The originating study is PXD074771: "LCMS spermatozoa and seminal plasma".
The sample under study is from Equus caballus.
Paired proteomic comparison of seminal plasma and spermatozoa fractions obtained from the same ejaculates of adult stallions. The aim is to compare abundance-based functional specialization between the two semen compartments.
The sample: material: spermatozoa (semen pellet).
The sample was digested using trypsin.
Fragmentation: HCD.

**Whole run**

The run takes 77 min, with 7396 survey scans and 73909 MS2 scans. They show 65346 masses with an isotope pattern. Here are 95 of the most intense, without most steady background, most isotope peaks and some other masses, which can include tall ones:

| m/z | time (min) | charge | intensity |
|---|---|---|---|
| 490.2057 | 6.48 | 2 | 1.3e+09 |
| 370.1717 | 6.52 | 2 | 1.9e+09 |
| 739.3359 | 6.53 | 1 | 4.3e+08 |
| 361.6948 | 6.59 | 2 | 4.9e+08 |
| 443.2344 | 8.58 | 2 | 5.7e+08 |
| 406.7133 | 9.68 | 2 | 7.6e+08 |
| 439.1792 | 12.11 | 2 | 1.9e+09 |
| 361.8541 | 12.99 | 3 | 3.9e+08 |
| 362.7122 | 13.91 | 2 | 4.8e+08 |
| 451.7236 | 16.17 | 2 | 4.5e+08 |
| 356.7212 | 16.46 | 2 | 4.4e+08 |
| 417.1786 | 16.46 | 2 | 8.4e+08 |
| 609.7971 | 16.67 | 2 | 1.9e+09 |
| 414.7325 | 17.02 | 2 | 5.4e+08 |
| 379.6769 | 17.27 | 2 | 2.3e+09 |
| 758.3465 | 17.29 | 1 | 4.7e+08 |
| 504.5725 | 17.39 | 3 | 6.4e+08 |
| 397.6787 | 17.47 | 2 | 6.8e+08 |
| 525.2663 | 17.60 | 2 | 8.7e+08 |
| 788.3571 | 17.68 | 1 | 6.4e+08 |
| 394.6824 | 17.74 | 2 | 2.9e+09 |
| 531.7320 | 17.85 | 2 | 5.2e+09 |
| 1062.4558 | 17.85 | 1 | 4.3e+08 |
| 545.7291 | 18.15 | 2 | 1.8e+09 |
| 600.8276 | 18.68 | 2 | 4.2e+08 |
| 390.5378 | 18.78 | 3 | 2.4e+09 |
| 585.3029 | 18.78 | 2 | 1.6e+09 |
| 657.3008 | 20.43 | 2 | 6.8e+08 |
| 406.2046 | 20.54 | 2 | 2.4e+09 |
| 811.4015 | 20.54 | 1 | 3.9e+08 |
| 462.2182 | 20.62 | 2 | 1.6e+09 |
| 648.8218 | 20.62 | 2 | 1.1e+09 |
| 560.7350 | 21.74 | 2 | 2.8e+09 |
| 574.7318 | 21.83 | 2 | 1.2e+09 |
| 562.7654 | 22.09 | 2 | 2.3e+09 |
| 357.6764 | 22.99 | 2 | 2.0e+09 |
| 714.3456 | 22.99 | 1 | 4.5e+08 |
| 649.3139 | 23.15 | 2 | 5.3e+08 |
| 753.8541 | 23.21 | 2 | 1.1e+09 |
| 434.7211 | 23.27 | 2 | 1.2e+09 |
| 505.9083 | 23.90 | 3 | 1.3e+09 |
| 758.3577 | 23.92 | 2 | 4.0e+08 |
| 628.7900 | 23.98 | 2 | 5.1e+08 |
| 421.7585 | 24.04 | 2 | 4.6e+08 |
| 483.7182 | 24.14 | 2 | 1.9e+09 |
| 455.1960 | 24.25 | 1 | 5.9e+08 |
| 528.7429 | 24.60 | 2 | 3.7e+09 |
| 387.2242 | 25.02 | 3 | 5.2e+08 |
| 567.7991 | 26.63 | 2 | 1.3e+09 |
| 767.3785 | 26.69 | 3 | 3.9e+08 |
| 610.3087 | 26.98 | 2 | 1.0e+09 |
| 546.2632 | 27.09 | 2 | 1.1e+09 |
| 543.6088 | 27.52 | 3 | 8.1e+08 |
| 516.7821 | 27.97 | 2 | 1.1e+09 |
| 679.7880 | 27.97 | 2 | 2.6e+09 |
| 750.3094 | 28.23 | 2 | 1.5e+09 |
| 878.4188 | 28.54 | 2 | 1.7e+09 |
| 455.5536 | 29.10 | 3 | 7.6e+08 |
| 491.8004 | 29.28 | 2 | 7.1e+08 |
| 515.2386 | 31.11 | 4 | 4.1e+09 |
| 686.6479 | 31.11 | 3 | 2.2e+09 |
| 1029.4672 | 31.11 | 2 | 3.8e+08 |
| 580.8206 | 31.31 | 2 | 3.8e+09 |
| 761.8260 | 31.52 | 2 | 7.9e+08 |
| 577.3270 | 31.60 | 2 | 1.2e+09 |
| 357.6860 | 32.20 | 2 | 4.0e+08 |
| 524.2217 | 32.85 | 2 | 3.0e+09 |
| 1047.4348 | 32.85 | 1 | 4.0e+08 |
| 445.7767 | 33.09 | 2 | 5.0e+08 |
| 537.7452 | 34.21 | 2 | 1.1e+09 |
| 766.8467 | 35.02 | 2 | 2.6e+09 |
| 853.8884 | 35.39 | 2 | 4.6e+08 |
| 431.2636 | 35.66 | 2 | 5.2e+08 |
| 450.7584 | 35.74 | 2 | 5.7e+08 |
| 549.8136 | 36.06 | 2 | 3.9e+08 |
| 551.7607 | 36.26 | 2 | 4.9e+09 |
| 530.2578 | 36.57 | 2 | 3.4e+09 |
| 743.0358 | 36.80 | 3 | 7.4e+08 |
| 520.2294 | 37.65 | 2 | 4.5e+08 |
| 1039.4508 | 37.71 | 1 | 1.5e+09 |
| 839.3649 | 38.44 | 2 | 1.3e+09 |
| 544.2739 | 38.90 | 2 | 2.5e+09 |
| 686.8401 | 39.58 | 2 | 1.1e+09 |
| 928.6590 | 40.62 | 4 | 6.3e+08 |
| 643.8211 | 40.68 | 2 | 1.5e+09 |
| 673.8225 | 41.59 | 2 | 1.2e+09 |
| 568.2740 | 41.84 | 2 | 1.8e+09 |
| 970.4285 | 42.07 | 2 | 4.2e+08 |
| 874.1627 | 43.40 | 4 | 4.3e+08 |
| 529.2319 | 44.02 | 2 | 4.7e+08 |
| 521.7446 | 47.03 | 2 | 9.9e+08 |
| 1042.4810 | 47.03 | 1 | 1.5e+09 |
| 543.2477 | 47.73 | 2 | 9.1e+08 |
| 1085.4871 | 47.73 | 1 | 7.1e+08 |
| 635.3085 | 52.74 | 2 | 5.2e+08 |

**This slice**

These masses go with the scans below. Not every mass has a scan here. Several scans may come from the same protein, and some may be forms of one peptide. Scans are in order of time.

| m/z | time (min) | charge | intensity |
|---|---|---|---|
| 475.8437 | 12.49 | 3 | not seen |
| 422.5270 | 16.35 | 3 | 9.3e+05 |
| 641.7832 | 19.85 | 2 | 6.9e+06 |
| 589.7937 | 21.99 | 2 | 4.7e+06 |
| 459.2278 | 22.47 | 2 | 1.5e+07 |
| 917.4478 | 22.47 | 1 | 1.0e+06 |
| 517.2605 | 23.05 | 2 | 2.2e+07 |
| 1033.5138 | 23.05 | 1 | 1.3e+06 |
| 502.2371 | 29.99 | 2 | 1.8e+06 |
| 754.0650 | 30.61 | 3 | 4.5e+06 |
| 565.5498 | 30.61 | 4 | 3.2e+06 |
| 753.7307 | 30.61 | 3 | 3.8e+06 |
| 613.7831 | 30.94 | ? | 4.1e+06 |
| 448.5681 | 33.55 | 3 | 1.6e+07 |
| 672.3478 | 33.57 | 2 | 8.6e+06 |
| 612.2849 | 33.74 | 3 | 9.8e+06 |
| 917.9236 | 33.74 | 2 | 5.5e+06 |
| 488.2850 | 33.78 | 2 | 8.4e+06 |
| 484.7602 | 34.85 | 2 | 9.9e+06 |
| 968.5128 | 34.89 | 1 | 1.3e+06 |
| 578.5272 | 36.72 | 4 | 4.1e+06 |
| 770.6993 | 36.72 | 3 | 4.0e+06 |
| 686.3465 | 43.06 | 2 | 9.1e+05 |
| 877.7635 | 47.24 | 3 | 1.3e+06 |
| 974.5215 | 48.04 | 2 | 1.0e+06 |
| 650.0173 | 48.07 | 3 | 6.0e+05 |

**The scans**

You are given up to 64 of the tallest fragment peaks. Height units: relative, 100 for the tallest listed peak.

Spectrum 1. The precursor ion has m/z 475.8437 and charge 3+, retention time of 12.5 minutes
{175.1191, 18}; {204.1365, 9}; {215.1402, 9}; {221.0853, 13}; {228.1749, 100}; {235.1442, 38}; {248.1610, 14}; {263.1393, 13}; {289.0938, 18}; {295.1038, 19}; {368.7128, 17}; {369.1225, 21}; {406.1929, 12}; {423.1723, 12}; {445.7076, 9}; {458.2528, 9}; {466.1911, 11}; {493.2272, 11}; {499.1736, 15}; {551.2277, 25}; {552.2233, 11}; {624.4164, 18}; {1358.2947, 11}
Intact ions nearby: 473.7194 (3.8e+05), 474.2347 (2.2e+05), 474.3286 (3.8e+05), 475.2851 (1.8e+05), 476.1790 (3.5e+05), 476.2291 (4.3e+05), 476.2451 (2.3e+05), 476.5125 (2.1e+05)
Putative peptide: no peptide assigned

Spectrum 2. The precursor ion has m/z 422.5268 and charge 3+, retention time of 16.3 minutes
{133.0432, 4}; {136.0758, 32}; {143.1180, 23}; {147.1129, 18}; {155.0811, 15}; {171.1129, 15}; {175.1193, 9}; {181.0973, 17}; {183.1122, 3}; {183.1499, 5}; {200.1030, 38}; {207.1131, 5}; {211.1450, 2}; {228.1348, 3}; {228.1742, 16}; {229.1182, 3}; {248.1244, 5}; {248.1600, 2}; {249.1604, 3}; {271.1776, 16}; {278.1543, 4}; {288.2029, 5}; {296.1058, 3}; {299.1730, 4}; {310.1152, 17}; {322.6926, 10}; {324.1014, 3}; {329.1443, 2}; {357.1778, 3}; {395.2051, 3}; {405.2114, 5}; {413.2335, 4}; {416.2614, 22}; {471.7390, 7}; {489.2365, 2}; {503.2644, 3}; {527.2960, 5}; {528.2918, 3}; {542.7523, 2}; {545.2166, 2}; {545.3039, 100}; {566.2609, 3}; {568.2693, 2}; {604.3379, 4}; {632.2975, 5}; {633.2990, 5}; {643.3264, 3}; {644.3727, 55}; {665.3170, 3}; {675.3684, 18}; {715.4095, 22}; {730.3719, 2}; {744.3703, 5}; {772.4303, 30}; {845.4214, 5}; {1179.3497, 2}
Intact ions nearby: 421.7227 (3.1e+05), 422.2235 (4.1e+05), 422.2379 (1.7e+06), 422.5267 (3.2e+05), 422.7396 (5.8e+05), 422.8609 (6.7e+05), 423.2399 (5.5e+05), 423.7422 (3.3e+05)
Putative peptide: YC[+57.0215]PTTHEVMK
Match probability: 90%
Interpreted peaks:
  133.0432 imm C(cam)
  136.0758 imm Y
  147.1129 y1
  278.1543 y2
  296.1058 a2
  324.1014 b2
  471.7390 y8²⁺
  489.2365 y4-NH3
  542.7523 y9-H2O²⁺
  643.3264 y5
  744.3703 y6
  845.4214 y7

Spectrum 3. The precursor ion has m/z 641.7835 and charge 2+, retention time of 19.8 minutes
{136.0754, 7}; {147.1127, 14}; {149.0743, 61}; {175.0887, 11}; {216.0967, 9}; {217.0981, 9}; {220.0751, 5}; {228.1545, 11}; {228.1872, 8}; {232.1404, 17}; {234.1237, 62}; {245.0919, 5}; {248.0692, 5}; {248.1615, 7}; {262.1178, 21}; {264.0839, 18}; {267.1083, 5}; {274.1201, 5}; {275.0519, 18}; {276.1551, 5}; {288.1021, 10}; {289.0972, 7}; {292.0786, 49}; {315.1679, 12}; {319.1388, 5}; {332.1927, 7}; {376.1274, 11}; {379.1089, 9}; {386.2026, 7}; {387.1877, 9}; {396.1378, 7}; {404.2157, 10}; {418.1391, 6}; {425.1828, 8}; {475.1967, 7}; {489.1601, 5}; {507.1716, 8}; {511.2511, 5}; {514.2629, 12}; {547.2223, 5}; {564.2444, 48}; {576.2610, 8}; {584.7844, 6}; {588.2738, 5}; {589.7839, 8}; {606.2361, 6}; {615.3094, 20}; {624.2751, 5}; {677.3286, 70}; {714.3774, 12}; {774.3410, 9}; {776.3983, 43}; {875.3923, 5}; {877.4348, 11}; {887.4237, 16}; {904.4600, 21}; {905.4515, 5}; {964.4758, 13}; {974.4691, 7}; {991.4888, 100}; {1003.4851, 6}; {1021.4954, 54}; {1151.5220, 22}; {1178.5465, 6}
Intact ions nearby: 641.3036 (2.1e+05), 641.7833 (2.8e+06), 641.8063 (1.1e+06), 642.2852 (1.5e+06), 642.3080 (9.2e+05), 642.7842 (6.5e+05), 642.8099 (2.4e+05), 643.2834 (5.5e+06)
Putative peptide: MC[+57.0215]SQVLC[+57.0215]QEK
Match probability: 99%
Interpreted peaks:
  147.1127 y1
  216.0967 SQ internal
  220.0751 C[+57.0215]S-CO internal
  248.0692 C[+57.0215]S internal
  264.0839 a2
  274.1201 LC[+57.0215] internal
  276.1551 y2
  289.0972 C[+57.0215]Q internal
  292.0786 b2
  315.1679 SQV internal
  376.1274 C[+57.0215]SQ internal
  379.1089 b3
  386.2026 y3-H2O
  387.1877 y3-NH3
  404.2157 y3
  418.1391 C[+57.0215]QE internal
  475.1967 C[+57.0215]SQV internal
  489.1601 b4-H2O
  507.1716 b4
  547.2223 y4-NH3
  564.2444 y4
  576.2610 y9²⁺
  606.2361 b5
  677.3286 y5
  776.3983 y6
  887.4237 y7-NH3
  904.4600 y7
  974.4691 y8-NH3
  991.4888 y8
  1151.5220 y9
Apparently also in the isolation window: NFGSYVTHETK (2+), giving y2 248.1615, b2 262.1178, b3 319.1388, y4 514.2629, y5 615.3094, y6 714.3774, y8 964.4758, y9 1021.4954

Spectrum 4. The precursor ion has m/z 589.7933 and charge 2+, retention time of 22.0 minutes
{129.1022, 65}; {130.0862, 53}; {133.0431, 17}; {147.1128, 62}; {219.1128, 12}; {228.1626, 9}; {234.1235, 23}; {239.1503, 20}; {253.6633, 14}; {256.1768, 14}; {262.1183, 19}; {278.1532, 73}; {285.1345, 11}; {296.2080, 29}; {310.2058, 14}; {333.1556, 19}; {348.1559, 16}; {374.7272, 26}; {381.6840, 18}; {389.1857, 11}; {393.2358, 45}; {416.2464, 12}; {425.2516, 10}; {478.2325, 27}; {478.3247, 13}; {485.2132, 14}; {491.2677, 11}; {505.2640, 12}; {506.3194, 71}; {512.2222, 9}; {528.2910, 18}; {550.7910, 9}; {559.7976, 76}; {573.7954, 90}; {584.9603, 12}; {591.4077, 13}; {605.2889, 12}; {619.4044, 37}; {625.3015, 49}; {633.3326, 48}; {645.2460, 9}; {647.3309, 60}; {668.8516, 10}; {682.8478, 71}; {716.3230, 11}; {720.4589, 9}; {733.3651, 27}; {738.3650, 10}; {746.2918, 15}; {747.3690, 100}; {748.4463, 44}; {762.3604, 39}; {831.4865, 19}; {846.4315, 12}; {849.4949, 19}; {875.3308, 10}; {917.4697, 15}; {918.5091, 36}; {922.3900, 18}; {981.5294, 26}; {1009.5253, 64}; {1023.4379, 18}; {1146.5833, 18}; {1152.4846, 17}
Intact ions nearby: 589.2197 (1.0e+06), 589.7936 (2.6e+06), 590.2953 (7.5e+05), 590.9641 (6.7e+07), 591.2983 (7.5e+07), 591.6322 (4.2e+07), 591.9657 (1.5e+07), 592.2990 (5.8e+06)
Putative peptide: NFAIQTGENGK
Match probability: 90%
Interpreted peaks:
  129.1022 y1-H2O
  130.0862 y1-NH3
  147.1128 y1
  234.1235 a2
  262.1183 b2
  333.1556 b3
  605.2889 y6
  716.3230 y7-NH3
  846.4315 y8
  917.4697 y9

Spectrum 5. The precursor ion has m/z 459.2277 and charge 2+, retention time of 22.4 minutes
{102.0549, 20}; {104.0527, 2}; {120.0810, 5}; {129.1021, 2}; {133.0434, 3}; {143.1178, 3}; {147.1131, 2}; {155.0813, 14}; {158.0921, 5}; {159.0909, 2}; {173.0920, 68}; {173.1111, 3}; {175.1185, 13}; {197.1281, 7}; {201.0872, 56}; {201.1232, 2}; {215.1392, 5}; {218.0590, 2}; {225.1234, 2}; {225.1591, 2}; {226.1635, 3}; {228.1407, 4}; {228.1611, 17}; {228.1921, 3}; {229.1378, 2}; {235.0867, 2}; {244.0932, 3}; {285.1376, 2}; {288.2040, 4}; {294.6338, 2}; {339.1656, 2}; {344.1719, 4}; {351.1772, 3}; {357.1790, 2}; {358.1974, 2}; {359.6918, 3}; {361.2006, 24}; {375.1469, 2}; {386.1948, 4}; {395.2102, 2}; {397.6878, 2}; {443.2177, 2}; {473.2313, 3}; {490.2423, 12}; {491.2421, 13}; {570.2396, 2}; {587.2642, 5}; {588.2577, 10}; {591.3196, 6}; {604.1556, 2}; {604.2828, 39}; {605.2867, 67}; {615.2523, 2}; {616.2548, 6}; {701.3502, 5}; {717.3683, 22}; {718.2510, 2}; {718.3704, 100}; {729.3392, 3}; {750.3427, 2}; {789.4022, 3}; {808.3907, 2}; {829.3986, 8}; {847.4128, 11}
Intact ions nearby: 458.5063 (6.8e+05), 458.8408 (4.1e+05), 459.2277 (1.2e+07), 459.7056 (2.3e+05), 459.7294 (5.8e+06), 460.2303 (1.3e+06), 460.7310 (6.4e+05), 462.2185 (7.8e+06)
Putative peptide: AEINEWR
Match probability: 99%
Interpreted peaks:
  102.0549 imm E
  158.0921 y1-NH3
  159.0909 imm W
  173.0920 a2
  175.1185 y1
  201.0872 b2
  244.0932 NE internal
  339.1656 EIN-H2O internal
  344.1719 y2-NH3
  357.1790 EIN internal
  361.2006 y2
  490.2423 y3
  587.2642 y4-NH3
  604.2828 y4
  717.3683 y5

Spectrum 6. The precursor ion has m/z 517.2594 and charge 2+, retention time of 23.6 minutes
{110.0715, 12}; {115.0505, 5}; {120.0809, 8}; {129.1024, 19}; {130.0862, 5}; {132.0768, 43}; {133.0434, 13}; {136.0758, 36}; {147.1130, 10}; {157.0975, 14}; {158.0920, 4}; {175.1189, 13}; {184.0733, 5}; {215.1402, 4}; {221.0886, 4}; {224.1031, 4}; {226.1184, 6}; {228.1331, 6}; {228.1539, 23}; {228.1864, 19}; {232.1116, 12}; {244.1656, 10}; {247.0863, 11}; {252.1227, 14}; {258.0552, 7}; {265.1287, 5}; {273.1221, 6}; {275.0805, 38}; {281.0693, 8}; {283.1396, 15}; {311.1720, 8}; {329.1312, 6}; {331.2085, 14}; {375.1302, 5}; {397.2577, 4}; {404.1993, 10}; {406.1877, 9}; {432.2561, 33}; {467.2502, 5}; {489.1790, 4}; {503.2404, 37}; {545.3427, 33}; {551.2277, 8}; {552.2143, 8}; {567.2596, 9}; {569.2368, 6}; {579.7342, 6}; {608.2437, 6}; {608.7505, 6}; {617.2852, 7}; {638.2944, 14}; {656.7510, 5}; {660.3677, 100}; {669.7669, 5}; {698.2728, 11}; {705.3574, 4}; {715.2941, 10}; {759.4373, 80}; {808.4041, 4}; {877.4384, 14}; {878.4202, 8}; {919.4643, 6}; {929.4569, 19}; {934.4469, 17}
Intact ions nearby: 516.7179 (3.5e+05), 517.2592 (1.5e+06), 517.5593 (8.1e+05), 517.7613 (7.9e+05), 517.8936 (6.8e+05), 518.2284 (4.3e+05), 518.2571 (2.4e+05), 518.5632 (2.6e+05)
Putative peptide: NC[+57.0215]VDITGVR
Match probability: 99%
Interpreted peaks:
  133.0434 imm C(cam)
  158.0920 y1-NH3
  175.1189 y1
  247.0863 a2
  258.0552 b2-NH3
  275.0805 b2
  331.2085 y3
  375.1302 C[+57.0215]VD internal
  432.2561 y4
  489.1790 b4
  545.3427 y5
  660.3677 y6
  759.4373 y7
  919.4643 y8

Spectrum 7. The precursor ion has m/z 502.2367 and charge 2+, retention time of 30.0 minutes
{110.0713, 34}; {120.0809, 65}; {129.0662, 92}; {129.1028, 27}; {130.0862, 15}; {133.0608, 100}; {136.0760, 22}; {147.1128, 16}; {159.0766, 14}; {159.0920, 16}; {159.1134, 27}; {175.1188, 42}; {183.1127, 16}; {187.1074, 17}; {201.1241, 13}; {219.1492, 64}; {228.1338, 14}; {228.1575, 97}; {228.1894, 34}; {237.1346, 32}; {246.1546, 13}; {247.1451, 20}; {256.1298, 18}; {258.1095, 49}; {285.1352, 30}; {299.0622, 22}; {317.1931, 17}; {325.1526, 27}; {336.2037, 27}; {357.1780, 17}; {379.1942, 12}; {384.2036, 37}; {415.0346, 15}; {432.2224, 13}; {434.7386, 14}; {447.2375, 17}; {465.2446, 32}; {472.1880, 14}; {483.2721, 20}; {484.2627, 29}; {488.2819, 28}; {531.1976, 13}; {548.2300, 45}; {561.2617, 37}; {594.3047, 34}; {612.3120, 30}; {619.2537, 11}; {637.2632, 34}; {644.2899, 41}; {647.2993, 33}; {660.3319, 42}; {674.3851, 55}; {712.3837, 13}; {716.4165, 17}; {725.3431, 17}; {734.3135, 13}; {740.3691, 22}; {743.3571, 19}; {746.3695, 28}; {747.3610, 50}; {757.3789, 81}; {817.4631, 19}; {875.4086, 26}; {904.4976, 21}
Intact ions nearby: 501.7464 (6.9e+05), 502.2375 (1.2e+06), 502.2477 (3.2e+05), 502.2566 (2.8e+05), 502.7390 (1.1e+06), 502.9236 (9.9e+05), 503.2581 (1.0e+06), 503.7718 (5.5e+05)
Putative peptide: GAEVVHFMN
Match probability: 99%
Interpreted peaks:
  110.0713 imm H
  120.0809 imm F
  129.0662 b2
  133.0608 y1
  258.1095 b3
  336.2037 VVH internal
  357.1780 b4
  384.2036 VHF internal
  465.2446 EVVH internal
  483.2721 VVHF internal
  531.1976 y4-NH3
  548.2300 y4
  647.2993 y5
  712.3837 a7
  740.3691 b7
  746.3695 y6
  875.4086 y7

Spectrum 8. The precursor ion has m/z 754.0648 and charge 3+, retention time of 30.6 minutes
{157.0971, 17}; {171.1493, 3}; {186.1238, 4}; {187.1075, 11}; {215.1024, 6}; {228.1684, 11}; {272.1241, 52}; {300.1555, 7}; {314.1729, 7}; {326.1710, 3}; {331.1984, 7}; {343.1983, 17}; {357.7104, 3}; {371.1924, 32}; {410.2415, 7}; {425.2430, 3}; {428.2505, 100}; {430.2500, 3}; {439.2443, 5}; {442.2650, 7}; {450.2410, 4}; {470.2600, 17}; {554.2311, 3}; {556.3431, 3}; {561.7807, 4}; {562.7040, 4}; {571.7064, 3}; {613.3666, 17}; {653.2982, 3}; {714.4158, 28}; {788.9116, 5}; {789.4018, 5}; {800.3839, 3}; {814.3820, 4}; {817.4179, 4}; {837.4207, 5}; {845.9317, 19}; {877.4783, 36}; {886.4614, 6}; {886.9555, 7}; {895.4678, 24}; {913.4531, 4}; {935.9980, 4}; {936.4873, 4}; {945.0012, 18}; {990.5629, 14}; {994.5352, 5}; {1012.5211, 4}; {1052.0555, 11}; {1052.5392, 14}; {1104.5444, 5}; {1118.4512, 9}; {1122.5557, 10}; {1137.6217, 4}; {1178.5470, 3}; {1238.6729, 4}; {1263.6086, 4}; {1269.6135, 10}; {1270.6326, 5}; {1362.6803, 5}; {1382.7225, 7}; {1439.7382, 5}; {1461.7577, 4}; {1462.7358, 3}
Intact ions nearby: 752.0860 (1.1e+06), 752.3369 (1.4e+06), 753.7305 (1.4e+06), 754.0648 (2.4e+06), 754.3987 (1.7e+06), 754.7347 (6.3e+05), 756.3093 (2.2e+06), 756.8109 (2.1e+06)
Putative peptide: GVDVVVGGHSNTFLYTGKPPSK picked at isotope +1
Match probability: 99%
Interpreted peaks:
  157.0971 b2
  186.1238 GK internal
  187.1075 VD-CO internal
  215.1024 VD internal
  272.1241 b3
  314.1729 y3-NH3
  331.1984 y3
  343.1983 a4
  357.7104 y7²⁺
  371.1924 b4
  410.2415 y4-H2O
  428.2505 y4
  439.2443 y8²⁺
  442.2650 a5
  470.2600 b5
  556.3431 y5
  561.7807 b12²⁺
  613.3666 y6
  714.4158 y7
  788.9116 y14²⁺
  817.4179 y15²⁺
  837.4207 y16-NH3²⁺
  845.9317 y16²⁺
  877.4783 y8
  886.4614 y17-H2O²⁺
  886.9555 y17-NH3²⁺
  895.4678 y17²⁺
  935.9980 y18-H2O²⁺
  936.4873 y18-NH3²⁺
  945.0012 y18²⁺
  990.5629 y9
  994.5352 y19²⁺
  1052.0555 y20²⁺
  1104.5444 b12-H2O
  1122.5557 b12
  1137.6217 y10
  1238.6729 y11
  1269.6135 b13
  1382.7225 b14
  1439.7382 y13

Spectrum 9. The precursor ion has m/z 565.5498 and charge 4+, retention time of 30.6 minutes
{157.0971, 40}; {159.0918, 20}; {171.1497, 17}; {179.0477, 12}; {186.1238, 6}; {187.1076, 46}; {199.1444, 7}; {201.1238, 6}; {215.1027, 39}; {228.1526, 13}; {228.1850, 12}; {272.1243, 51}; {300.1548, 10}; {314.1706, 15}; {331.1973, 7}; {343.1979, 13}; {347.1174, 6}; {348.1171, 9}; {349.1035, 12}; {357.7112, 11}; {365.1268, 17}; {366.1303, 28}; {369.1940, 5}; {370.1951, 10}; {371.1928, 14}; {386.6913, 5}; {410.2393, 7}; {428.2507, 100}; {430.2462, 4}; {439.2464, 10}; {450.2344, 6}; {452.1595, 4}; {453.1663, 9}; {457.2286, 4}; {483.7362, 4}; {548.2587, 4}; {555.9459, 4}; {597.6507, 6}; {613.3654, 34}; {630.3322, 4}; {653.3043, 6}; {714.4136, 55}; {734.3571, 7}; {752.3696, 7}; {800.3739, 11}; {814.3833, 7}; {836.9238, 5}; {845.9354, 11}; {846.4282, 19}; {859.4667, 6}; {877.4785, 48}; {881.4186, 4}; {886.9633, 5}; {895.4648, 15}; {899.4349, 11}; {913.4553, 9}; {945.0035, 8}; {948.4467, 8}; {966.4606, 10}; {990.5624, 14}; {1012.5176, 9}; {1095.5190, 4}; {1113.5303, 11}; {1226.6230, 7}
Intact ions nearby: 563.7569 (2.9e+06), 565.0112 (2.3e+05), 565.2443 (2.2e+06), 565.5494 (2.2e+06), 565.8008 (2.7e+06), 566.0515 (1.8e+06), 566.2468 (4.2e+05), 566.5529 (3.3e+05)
Putative peptide: GVDVVVGGHSNTFLYTGKPPSK
Match probability: 99%
Interpreted peaks:
  157.0971 b2
  171.1497 VV-CO internal
  186.1238 GK internal
  187.1076 VD-CO internal
  199.1444 VV internal
  215.1027 VD internal
  272.1243 b3
  314.1706 y3-NH3
  331.1973 y3
  343.1979 a4
  357.7112 y7²⁺
  371.1928 b4
  410.2393 y4-H2O
  428.2507 y4
  439.2464 y8²⁺
  450.2344 YTGK internal
  613.3654 y6
  630.3322 y18³⁺
  714.4136 y7
  836.9238 y16-H2O²⁺
  845.9354 y16²⁺
  859.4667 y8-H2O
  877.4785 y8
  895.4648 y17²⁺
  945.0035 y18²⁺
  990.5624 y9

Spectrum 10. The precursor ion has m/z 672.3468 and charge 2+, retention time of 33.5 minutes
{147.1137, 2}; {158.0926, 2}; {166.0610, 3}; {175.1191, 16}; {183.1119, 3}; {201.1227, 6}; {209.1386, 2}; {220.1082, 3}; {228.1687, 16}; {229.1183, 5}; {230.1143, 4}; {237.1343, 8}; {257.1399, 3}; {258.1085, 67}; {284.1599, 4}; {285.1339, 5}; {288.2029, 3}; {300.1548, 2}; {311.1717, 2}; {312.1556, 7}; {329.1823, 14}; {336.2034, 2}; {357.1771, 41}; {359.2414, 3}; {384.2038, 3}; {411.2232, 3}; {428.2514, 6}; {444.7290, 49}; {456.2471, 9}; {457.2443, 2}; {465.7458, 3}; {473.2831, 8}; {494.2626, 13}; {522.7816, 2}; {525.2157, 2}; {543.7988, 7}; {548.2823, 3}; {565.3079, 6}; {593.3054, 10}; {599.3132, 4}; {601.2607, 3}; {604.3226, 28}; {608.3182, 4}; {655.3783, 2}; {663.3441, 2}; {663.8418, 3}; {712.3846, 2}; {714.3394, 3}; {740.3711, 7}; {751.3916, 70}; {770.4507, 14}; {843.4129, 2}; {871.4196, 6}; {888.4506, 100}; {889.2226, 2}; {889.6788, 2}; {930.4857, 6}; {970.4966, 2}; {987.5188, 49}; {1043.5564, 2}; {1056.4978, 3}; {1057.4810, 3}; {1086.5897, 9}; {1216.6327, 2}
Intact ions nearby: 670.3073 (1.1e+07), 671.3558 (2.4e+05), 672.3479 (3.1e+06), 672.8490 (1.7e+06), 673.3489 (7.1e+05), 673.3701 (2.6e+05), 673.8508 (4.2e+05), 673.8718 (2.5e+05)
Against scan 7, the neutral mass is about 340.22 Da heavier. Recurring here: scan 7's b3, b4 and b7. Shifted by that mass: scan 7's y1 to 473.2831 (y4 here), y4 to 888.4506 (y7 here), y5 to 987.5188 (y8 here), y6 to 1086.5897 (y9 here).
Putative peptide: GAEVVHFMNALR
Match probability: 99%
Interpreted peaks:
  158.0926 y1-NH3
  175.1191 y1
  201.1227 EV-CO internal
  209.1386 VH-CO internal
  229.1183 EV internal
  230.1143 a3
  237.1343 VH internal
  257.1399 HF-CO internal
  258.1085 b3
  285.1339 HF internal
  288.2029 y2
  300.1548 AEV internal
  329.1823 a4
  336.2034 VVH internal
  357.1771 b4
  359.2414 y3
  384.2038 VHF internal
  428.2514 a5
  444.7290 y7²⁺
  456.2471 b5
  473.2831 y4
  494.2626 y8²⁺
  543.7988 y9²⁺
  565.3079 a6
  593.3054 b6
  599.3132 y10-H2O²⁺
  604.3226 y5
  608.3182 y10²⁺
  663.3441 precursor-H2O²⁺
  663.8418 precursor-H2O²⁺ isotope
  740.3711 b7
  751.3916 y6
  843.4129 a8
  871.4196 b8
  888.4506 y7
  970.4966 y8-NH3
  987.5188 y8
  1056.4978 b10
  1086.5897 y9

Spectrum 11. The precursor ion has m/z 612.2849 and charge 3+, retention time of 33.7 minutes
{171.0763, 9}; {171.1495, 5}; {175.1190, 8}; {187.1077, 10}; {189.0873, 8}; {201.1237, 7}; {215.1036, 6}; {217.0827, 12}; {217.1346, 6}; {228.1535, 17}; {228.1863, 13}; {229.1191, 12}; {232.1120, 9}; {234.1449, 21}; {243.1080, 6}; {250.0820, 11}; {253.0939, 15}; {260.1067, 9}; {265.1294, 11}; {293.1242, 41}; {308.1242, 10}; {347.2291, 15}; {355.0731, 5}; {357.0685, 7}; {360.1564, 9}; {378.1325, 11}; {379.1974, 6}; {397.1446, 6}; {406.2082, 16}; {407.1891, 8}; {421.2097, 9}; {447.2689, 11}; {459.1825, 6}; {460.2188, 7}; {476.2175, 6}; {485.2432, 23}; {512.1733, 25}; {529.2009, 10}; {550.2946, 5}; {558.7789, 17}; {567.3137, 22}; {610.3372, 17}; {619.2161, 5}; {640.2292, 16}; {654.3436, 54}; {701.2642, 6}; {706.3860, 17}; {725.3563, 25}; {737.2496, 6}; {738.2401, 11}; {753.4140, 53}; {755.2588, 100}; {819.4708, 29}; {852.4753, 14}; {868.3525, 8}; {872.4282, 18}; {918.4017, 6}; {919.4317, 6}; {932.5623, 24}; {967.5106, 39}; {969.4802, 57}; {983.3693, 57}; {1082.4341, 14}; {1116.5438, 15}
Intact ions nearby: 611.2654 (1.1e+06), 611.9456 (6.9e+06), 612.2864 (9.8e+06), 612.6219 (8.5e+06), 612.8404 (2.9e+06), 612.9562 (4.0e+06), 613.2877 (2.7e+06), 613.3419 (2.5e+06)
Putative peptide: HDSGDQDIDVVSGYISK
Match probability: 99%
Interpreted peaks:
  187.1077 VS internal
  201.1237 IS internal
  215.1036 DV internal
  229.1191 DI internal
  234.1449 y2
  253.0939 b2
  308.1242 SGY internal
  347.2291 y3
  378.1325 b7²⁺
  397.1446 b4
  407.1891 VSGY internal
  421.2097 SGYI internal
  512.1733 b5
  567.3137 y5
  640.2292 b6
  654.3436 y6
  737.2496 b7-H2O
  738.2401 b7-NH3
  753.4140 y7
  755.2588 b7
  852.4753 y8
  967.5106 y9
  983.3693 b9
  1082.4341 b10

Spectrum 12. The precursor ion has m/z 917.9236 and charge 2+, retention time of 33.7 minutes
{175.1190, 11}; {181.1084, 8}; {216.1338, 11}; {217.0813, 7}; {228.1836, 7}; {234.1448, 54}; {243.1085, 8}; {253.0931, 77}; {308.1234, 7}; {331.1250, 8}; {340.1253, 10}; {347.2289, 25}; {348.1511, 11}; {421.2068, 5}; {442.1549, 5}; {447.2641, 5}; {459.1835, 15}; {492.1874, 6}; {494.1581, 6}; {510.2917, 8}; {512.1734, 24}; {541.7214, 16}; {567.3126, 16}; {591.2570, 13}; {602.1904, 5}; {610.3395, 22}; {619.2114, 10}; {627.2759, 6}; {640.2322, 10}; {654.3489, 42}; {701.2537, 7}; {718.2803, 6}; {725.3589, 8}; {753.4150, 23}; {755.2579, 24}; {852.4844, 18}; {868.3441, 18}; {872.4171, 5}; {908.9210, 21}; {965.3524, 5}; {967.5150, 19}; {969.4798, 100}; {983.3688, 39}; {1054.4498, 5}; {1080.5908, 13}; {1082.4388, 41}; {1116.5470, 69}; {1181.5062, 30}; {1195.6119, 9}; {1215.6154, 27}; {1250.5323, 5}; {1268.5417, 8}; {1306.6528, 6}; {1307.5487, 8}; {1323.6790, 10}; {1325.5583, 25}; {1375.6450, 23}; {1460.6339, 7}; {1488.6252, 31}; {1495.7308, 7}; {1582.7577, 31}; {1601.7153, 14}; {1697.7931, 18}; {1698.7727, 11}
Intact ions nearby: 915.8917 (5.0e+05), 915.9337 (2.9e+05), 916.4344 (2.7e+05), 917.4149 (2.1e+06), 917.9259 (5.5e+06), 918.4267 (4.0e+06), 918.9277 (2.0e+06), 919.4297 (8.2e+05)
The same neutral mass as scan 11, in a different charge state and at about the same time. The peaks in common include scan 11's b10, y2, y3, y5, y6, y7, y8 and y9.
Putative peptide: HDSGDQDIDVVSGYISK
Match probability: 99%
Interpreted peaks:
  216.1338 y2-H2O
  234.1448 y2
  253.0931 b2
  308.1234 SGY internal
  340.1253 b3
  347.2289 y3
  421.2068 SGYI internal
  492.1874 b9²⁺
  494.1581 b5-H2O
  510.2917 y4
  512.1734 b5
  541.7214 b10²⁺
  567.3126 y5
  591.2570 b11²⁺
  640.2322 b6
  654.3489 y6
  753.4150 y7
  755.2579 b7
  852.4844 y8
  868.3441 b8
  908.9210 precursor-H2O²⁺
  965.3524 b9-H2O
  967.5150 y9
  983.3688 b9
  1054.4498 a10
  1080.5908 y10
  1082.4388 b10
  1181.5062 b11
  1195.6119 y11
  1250.5323 b12-H2O
  1268.5417 b12
  1306.6528 y12-NH3
  1307.5487 b13-H2O
  1323.6790 y12
  1325.5583 b13
  1460.6339 a14
  1488.6252 b14
  1495.7308 y14
  1582.7577 y15
  1601.7153 b15
  1697.7931 y16

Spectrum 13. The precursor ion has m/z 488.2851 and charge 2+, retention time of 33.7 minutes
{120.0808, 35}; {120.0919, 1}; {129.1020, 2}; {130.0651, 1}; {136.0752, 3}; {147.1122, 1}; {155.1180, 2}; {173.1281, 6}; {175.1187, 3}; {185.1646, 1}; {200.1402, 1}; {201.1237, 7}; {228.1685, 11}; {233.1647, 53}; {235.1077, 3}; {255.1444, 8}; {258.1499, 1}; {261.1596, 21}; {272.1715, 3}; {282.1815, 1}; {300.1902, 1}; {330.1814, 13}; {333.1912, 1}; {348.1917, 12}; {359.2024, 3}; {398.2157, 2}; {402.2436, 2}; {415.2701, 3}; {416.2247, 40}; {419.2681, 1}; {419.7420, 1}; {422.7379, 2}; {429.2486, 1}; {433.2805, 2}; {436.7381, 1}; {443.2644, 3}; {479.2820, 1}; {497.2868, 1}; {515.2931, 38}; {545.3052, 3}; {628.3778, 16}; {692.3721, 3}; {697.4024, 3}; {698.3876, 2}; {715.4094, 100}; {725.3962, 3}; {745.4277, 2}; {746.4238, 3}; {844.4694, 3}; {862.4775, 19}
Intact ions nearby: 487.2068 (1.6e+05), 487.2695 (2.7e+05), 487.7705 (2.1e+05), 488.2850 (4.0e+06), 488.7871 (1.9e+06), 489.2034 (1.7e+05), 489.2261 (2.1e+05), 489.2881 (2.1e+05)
Putative peptide: LFSLVGSPR
Match probability: 99%
Interpreted peaks:
  120.0808 imm F
  173.1281 SL-CO internal
  175.1187 y1
  201.1237 SL internal
  233.1647 a2
  235.1077 FS internal
  255.1444 y2-NH3
  258.1499 y5²⁺
  261.1596 b2
  272.1715 y2
  282.1815 SLV-H2O internal
  300.1902 SLV internal
  330.1814 b3-H2O
  348.1917 b3
  359.2024 y3
  398.2157 y4-H2O
  416.2247 y4
  422.7379 y8-H2O²⁺
  443.2644 b4-H2O
  479.2820 precursor-H2O²⁺
  497.2868 y5-H2O
  515.2931 y5
  628.3778 y6
  697.4024 y7-H2O
  698.3876 y7-NH3
  715.4094 y7
  844.4694 y8-H2O
  862.4775 y8

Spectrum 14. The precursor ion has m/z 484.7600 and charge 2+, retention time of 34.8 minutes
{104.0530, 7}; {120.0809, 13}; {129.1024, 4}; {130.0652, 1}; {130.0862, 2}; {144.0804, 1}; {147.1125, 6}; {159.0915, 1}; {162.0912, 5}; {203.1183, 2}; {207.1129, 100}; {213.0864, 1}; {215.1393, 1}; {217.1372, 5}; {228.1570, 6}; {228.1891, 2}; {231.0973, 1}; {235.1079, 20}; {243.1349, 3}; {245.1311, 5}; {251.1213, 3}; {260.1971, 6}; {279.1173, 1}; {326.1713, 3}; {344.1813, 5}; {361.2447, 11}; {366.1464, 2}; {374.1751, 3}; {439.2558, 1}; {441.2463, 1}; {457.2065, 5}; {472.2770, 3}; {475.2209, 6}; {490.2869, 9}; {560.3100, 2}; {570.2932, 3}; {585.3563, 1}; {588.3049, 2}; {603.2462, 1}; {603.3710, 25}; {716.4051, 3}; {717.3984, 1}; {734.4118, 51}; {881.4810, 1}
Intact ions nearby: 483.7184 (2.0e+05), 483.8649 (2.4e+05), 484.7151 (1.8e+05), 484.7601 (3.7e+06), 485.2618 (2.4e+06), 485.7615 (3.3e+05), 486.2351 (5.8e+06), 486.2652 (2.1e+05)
Putative peptide: SFMLETLK
Match probability: 99%
Interpreted peaks:
  104.0530 imm M
  120.0809 imm F
  129.1024 y1-H2O
  130.0862 y1-NH3
  147.1125 y1
  207.1129 a2
  213.0864 ET-H2O internal
  215.1393 TL internal
  217.1372 ML-CO internal
  231.0973 ET internal
  235.1079 b2
  243.1349 LE internal
  245.1311 ML internal
  251.1213 FM-CO internal
  260.1971 y2
  279.1173 FM internal
  326.1713 LET-H2O internal
  344.1813 LET internal
  361.2447 y3
  366.1464 b3
  374.1751 MLE internal
  441.2463 y7²⁺
  472.2770 y4-H2O
  475.2209 MLET internal
  490.2869 y4
  585.3563 y5-H2O
  603.3710 y5
  716.4051 y6-H2O
  734.4118 y6
  881.4810 y7

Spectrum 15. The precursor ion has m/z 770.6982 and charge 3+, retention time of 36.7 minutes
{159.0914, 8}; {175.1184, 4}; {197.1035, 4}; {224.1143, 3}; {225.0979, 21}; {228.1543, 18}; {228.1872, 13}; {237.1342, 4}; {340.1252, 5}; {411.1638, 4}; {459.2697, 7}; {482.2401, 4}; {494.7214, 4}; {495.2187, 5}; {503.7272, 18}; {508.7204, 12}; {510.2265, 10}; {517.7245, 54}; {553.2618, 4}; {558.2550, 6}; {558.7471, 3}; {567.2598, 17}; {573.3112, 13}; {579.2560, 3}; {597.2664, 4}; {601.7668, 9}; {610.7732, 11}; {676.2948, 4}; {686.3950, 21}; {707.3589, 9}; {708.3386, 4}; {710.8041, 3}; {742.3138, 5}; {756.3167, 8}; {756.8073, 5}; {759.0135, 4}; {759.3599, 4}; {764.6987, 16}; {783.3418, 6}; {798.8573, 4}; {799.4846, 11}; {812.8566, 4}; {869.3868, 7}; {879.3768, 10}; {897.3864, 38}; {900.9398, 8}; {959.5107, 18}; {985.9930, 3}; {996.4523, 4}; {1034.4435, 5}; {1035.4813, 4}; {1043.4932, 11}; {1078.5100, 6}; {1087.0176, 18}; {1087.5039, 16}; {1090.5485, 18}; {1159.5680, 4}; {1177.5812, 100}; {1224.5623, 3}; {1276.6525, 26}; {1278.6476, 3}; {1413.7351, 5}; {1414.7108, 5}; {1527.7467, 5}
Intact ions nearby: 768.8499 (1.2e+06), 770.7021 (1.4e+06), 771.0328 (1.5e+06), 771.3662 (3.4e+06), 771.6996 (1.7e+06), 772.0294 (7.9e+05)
Putative peptide: HSDAVSWNHVSMC[+57.0215]ILNGGGIR
Match probability: 99%
Interpreted peaks:
  159.0914 imm W
  175.1184 y1
  197.1035 a2
  225.0979 b2
  237.1342 HV internal
  340.1252 b3
  411.1638 b4
  459.2697 y5
  508.7204 b9-H2O²⁺
  510.2265 b5
  517.7245 b9²⁺
  558.2550 b10-H2O²⁺
  558.7471 b10-NH3²⁺
  567.2598 b10²⁺
  573.3112 y6
  579.2560 b6-H2O
  597.2664 b6
  601.7668 b11-H2O²⁺
  610.7732 b11²⁺
  676.2948 b12²⁺
  686.3950 y7
  707.3589 y13²⁺
  756.3167 b13²⁺
  764.6987 precursor-H2O³⁺
  783.3418 b7
  799.4846 y8
  812.8566 b14²⁺
  869.3868 b15²⁺
  879.3768 b8-H2O
  897.3864 b8
  900.9398 y16²⁺
  959.5107 y9
  985.9930 y18²⁺
  1034.4435 b9
  1043.4932 y19²⁺
  1078.5100 y20-NH3²⁺
  1087.0176 y20²⁺
  1090.5485 y10
  1159.5680 y11-H2O
  1177.5812 y11
  1276.6525 y12
  1527.7467 y14

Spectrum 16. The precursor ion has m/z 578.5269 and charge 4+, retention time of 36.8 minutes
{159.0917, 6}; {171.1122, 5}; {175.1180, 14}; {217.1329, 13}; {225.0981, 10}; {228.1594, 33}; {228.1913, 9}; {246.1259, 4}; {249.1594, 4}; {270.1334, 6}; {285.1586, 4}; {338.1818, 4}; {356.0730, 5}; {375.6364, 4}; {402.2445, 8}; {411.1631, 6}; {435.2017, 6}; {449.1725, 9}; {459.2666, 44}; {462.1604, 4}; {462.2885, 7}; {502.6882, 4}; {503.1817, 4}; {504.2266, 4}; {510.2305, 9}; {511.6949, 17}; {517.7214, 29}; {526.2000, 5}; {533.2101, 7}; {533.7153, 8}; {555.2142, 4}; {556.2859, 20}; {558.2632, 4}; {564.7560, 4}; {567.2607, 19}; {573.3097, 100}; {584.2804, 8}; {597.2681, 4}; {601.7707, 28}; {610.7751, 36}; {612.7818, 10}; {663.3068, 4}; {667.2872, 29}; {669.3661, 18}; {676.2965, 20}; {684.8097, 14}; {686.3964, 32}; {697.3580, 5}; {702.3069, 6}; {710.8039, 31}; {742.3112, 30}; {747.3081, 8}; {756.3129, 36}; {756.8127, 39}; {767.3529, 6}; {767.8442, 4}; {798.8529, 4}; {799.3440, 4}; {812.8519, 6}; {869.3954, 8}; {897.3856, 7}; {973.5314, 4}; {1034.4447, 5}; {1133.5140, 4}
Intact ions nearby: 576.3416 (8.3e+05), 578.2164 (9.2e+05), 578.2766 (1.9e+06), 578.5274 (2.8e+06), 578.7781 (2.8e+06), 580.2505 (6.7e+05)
Putative peptide: HSDAVSWNHVSMC[+57.0215]ILNGGGIR picked at isotope +1
Match probability: 99%
Interpreted peaks:
  159.0917 imm W
  171.1122 AV internal
  175.1180 y1
  225.0981 b2
  402.2445 y4
  411.1631 b4
  459.2666 y5
  510.2305 b5
  517.7214 b9²⁺
  556.2859 y6-NH3
  567.2607 b10²⁺
  573.3097 y6
  597.2681 b6
  601.7707 b11-H2O²⁺
  610.7751 b11²⁺
  667.2872 b12-H2O²⁺
  669.3661 y7-NH3
  676.2965 b12²⁺
  686.3964 y7
  747.3081 b13-H2O²⁺
  756.3129 b13²⁺
  756.8127 b13²⁺ isotope
  812.8519 b14²⁺
  869.3954 b15²⁺
  897.3856 b8
  1034.4447 b9
  1133.5140 b10

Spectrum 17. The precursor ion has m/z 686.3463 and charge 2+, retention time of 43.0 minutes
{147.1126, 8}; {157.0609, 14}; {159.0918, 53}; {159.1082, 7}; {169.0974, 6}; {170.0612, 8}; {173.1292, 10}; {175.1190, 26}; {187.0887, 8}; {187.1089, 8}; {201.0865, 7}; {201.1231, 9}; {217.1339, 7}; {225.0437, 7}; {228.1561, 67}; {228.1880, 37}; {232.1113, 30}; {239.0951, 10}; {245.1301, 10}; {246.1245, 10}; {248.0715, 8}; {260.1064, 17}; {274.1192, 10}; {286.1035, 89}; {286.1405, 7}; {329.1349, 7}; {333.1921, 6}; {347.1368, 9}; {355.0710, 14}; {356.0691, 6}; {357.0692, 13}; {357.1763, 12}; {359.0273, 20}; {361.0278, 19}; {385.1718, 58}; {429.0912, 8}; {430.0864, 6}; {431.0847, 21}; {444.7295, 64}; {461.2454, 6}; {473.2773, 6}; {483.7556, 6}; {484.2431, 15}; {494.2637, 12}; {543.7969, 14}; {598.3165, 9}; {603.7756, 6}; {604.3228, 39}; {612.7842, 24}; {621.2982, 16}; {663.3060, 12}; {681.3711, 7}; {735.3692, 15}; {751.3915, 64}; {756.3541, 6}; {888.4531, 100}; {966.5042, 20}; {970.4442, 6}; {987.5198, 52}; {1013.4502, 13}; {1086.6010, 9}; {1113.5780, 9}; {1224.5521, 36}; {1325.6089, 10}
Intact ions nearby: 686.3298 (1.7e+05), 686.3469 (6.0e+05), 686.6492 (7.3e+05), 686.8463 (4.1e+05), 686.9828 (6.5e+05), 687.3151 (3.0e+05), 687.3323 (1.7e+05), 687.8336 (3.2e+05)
Relative to scan 10, this peptide measures about 28.00 Da heavier. The peaks in common include that scan's y1, y5, y6, y7, y7²⁺, y8, y8²⁺ and y9²⁺. Shifted by that mass: scan 10's b3 to 286.1035, b4 to 385.1718, b5 to 484.2431, b6 to 621.2982.
Putative peptide: [+27.9949]-GAEVVHFMNALR
Match probability: 85%
Interpreted peaks:
  157.0609 b2
  175.1190 y1
  201.0865 AE internal
  286.1035 b3
  357.1763 a4
  385.1718 b4
  444.7295 y7²⁺
  484.2431 b5
  494.2637 y8²⁺
  543.7969 y9²⁺
  604.3228 y5
  621.2982 b6
  751.3915 y6
  888.4531 y7
  987.5198 y8
  1013.4502 b9

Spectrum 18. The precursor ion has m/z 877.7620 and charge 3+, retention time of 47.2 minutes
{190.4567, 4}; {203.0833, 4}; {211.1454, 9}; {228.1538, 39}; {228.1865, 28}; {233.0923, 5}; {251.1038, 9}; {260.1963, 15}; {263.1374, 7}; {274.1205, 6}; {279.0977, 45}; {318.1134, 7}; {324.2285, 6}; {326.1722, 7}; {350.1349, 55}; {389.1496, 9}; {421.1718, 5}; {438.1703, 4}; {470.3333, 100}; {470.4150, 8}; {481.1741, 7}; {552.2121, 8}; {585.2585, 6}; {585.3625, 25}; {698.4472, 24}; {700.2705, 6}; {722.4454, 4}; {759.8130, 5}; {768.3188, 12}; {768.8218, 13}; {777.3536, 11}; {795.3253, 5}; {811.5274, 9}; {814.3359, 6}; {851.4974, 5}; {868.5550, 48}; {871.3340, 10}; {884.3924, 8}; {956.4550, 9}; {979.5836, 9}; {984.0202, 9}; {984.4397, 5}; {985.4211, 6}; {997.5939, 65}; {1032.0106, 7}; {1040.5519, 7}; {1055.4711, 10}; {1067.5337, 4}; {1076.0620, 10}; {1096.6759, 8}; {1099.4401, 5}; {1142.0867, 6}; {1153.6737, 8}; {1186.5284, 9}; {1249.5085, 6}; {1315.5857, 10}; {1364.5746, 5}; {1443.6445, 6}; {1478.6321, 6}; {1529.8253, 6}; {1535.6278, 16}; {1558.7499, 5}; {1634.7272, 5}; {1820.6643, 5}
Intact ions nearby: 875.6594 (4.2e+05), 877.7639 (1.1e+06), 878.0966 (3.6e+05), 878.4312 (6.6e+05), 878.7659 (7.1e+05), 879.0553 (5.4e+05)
Putative peptide: YDAMALGNHEFDNGVEGLIDPLLK
Match probability: 99%
Interpreted peaks:
  203.0833 AM internal
  211.1454 PL internal
  251.1038 a2
  260.1963 y2
  274.1205 AMA internal
  279.0977 b2
  318.1134 DAM internal
  324.2285 PLL internal
  326.1722 IDP internal
  350.1349 b3
  389.1496 DAMA internal
  438.1703 GNHE internal
  470.3333 y4
  481.1741 b4
  552.2121 b5
  585.3625 y5
  698.4472 y6
  759.8130 b14-NH3²⁺
  768.3188 b14²⁺
  768.8218 b14²⁺ isotope
  811.5274 y7
  868.5550 y8
  979.5836 y9-H2O
  997.5939 y9
  1032.0106 y19-NH3²⁺
  1040.5519 y19²⁺
  1067.5337 y20-NH3²⁺
  1076.0620 y20²⁺
  1096.6759 y10
  1153.6737 y11
  1186.5284 b22²⁺
  1364.5746 b12
  1529.8253 y14
  1535.6278 b14

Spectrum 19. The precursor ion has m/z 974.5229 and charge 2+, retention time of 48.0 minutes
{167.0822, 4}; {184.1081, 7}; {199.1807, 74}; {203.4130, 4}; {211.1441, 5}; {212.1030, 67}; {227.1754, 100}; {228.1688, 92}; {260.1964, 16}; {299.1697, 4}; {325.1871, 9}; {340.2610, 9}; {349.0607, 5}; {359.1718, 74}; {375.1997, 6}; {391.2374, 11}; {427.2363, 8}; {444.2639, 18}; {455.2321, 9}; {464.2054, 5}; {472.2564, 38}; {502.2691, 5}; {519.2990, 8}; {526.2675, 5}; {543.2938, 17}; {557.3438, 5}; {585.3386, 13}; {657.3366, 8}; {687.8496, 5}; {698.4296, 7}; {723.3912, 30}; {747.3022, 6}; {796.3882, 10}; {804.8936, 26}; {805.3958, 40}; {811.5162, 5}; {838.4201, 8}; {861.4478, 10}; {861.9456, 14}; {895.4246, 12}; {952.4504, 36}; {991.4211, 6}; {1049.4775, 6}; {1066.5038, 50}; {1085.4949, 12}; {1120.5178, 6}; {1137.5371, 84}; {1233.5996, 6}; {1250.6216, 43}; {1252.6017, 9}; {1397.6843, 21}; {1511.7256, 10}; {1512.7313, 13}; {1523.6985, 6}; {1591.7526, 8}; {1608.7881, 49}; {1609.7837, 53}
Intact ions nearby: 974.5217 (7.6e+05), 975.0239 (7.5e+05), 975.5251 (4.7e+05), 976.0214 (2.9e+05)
Putative peptide: LILPNFLANGGDGFQMIK
Match probability: 99%
Interpreted peaks:
  184.1081 PN-CO internal
  199.1807 a2
  211.1441 LP internal
  212.1030 PN internal
  227.1754 b2
  260.1964 y2
  299.1697 LAN internal
  325.1871 LPN internal
  340.2610 b3
  359.1718 PNF internal
  391.2374 y3
  472.2564 LPNF internal
  502.2691 y4-NH3
  519.2990 y4
  543.2938 PNFLA internal
  657.3366 PNFLAN internal
  698.4296 b6
  723.3912 y6
  796.3882 y15-NH3²⁺
  804.8936 y15²⁺
  805.3958 y15²⁺ isotope
  811.5162 b7
  838.4201 y7
  861.4478 y16²⁺
  861.9456 y16²⁺ isotope
  895.4246 y8
  952.4504 y9
  1049.4775 y10-NH3
  1066.5038 y10
  1120.5178 y11-NH3
  1137.5371 y11
  1233.5996 y12-NH3
  1250.6216 y12
  1397.6843 y13
  1511.7256 y14
  1512.7313 y14 isotope
  1591.7526 y15-NH3
  1608.7881 y15
  1609.7837 y15 isotope

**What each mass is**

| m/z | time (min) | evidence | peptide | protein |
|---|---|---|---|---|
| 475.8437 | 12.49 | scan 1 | unknown | - |
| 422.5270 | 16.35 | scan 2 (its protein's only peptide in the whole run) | YC[+57.0215]PTTHEVMK | A4GALT (rests on one peptide) |
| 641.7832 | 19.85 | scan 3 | MC[+57.0215]SQVLC[+57.0215]QEK | SPAM1 |
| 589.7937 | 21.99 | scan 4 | NFAIQTGENGK | SPAM1 |
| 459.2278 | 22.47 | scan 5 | AEINEWR | NT5E |
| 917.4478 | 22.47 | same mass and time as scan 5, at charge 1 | AEINEWR | NT5E |
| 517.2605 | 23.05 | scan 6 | NC[+57.0215]VDITGVR | LMAN2 |
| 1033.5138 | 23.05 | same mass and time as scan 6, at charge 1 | NC[+57.0215]VDITGVR | LMAN2 |
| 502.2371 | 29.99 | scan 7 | GAEVVHFMN | NT5E |
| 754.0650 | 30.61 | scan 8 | GVDVVVGGHSNTFLYTGKPPSK picked at isotope +1 | NT5E |
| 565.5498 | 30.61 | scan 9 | GVDVVVGGHSNTFLYTGKPPSK | NT5E |
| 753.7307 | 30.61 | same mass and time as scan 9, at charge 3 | GVDVVVGGHSNTFLYTGKPPSK | NT5E |
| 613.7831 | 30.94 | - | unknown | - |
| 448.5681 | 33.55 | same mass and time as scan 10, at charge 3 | GAEVVHFMNALR | NT5E |
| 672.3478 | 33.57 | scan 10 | GAEVVHFMNALR | NT5E |
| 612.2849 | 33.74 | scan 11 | HDSGDQDIDVVSGYISK | NT5E |
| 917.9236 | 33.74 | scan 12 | HDSGDQDIDVVSGYISK | NT5E |
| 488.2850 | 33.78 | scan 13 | LFSLVGSPR | SPAM1 |
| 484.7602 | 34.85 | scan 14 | SFMLETLK | a variant or close relative of SPAM1 |
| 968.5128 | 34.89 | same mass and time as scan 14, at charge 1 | SFMLETLK | a variant or close relative of SPAM1 |
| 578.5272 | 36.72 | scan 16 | HSDAVSWNHVSMC[+57.0215]ILNGGGIR picked at isotope +1 | NT5E |
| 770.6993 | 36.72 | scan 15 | HSDAVSWNHVSMC[+57.0215]ILNGGGIR | NT5E |
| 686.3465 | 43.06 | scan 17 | [+27.9949]-GAEVVHFMNALR | NT5E |
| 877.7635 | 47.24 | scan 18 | YDAMALGNHEFDNGVEGLIDPLLK | NT5E |
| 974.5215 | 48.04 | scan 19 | LILPNFLANGGDGFQMIK | NT5E |
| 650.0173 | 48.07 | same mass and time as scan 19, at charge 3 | LILPNFLANGGDGFQMIK | NT5E |

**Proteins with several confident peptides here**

- Scans 3, 4, 13 and 14: 4 peptides of Hyaluronidase (SPAM1, F7B5T3) or of its close relatives.
- Scans 5, 7, 8, 9, 10, 11, 12, 15, 16, 17, 18 and 19: 8 peptides of 5'-nucleotidase (NT5E, A0A3Q2H8Y8). These scans cover residues 269-304, 406-427, 492-498, 545-565, 665-682 and 688-704 of its 744 residues.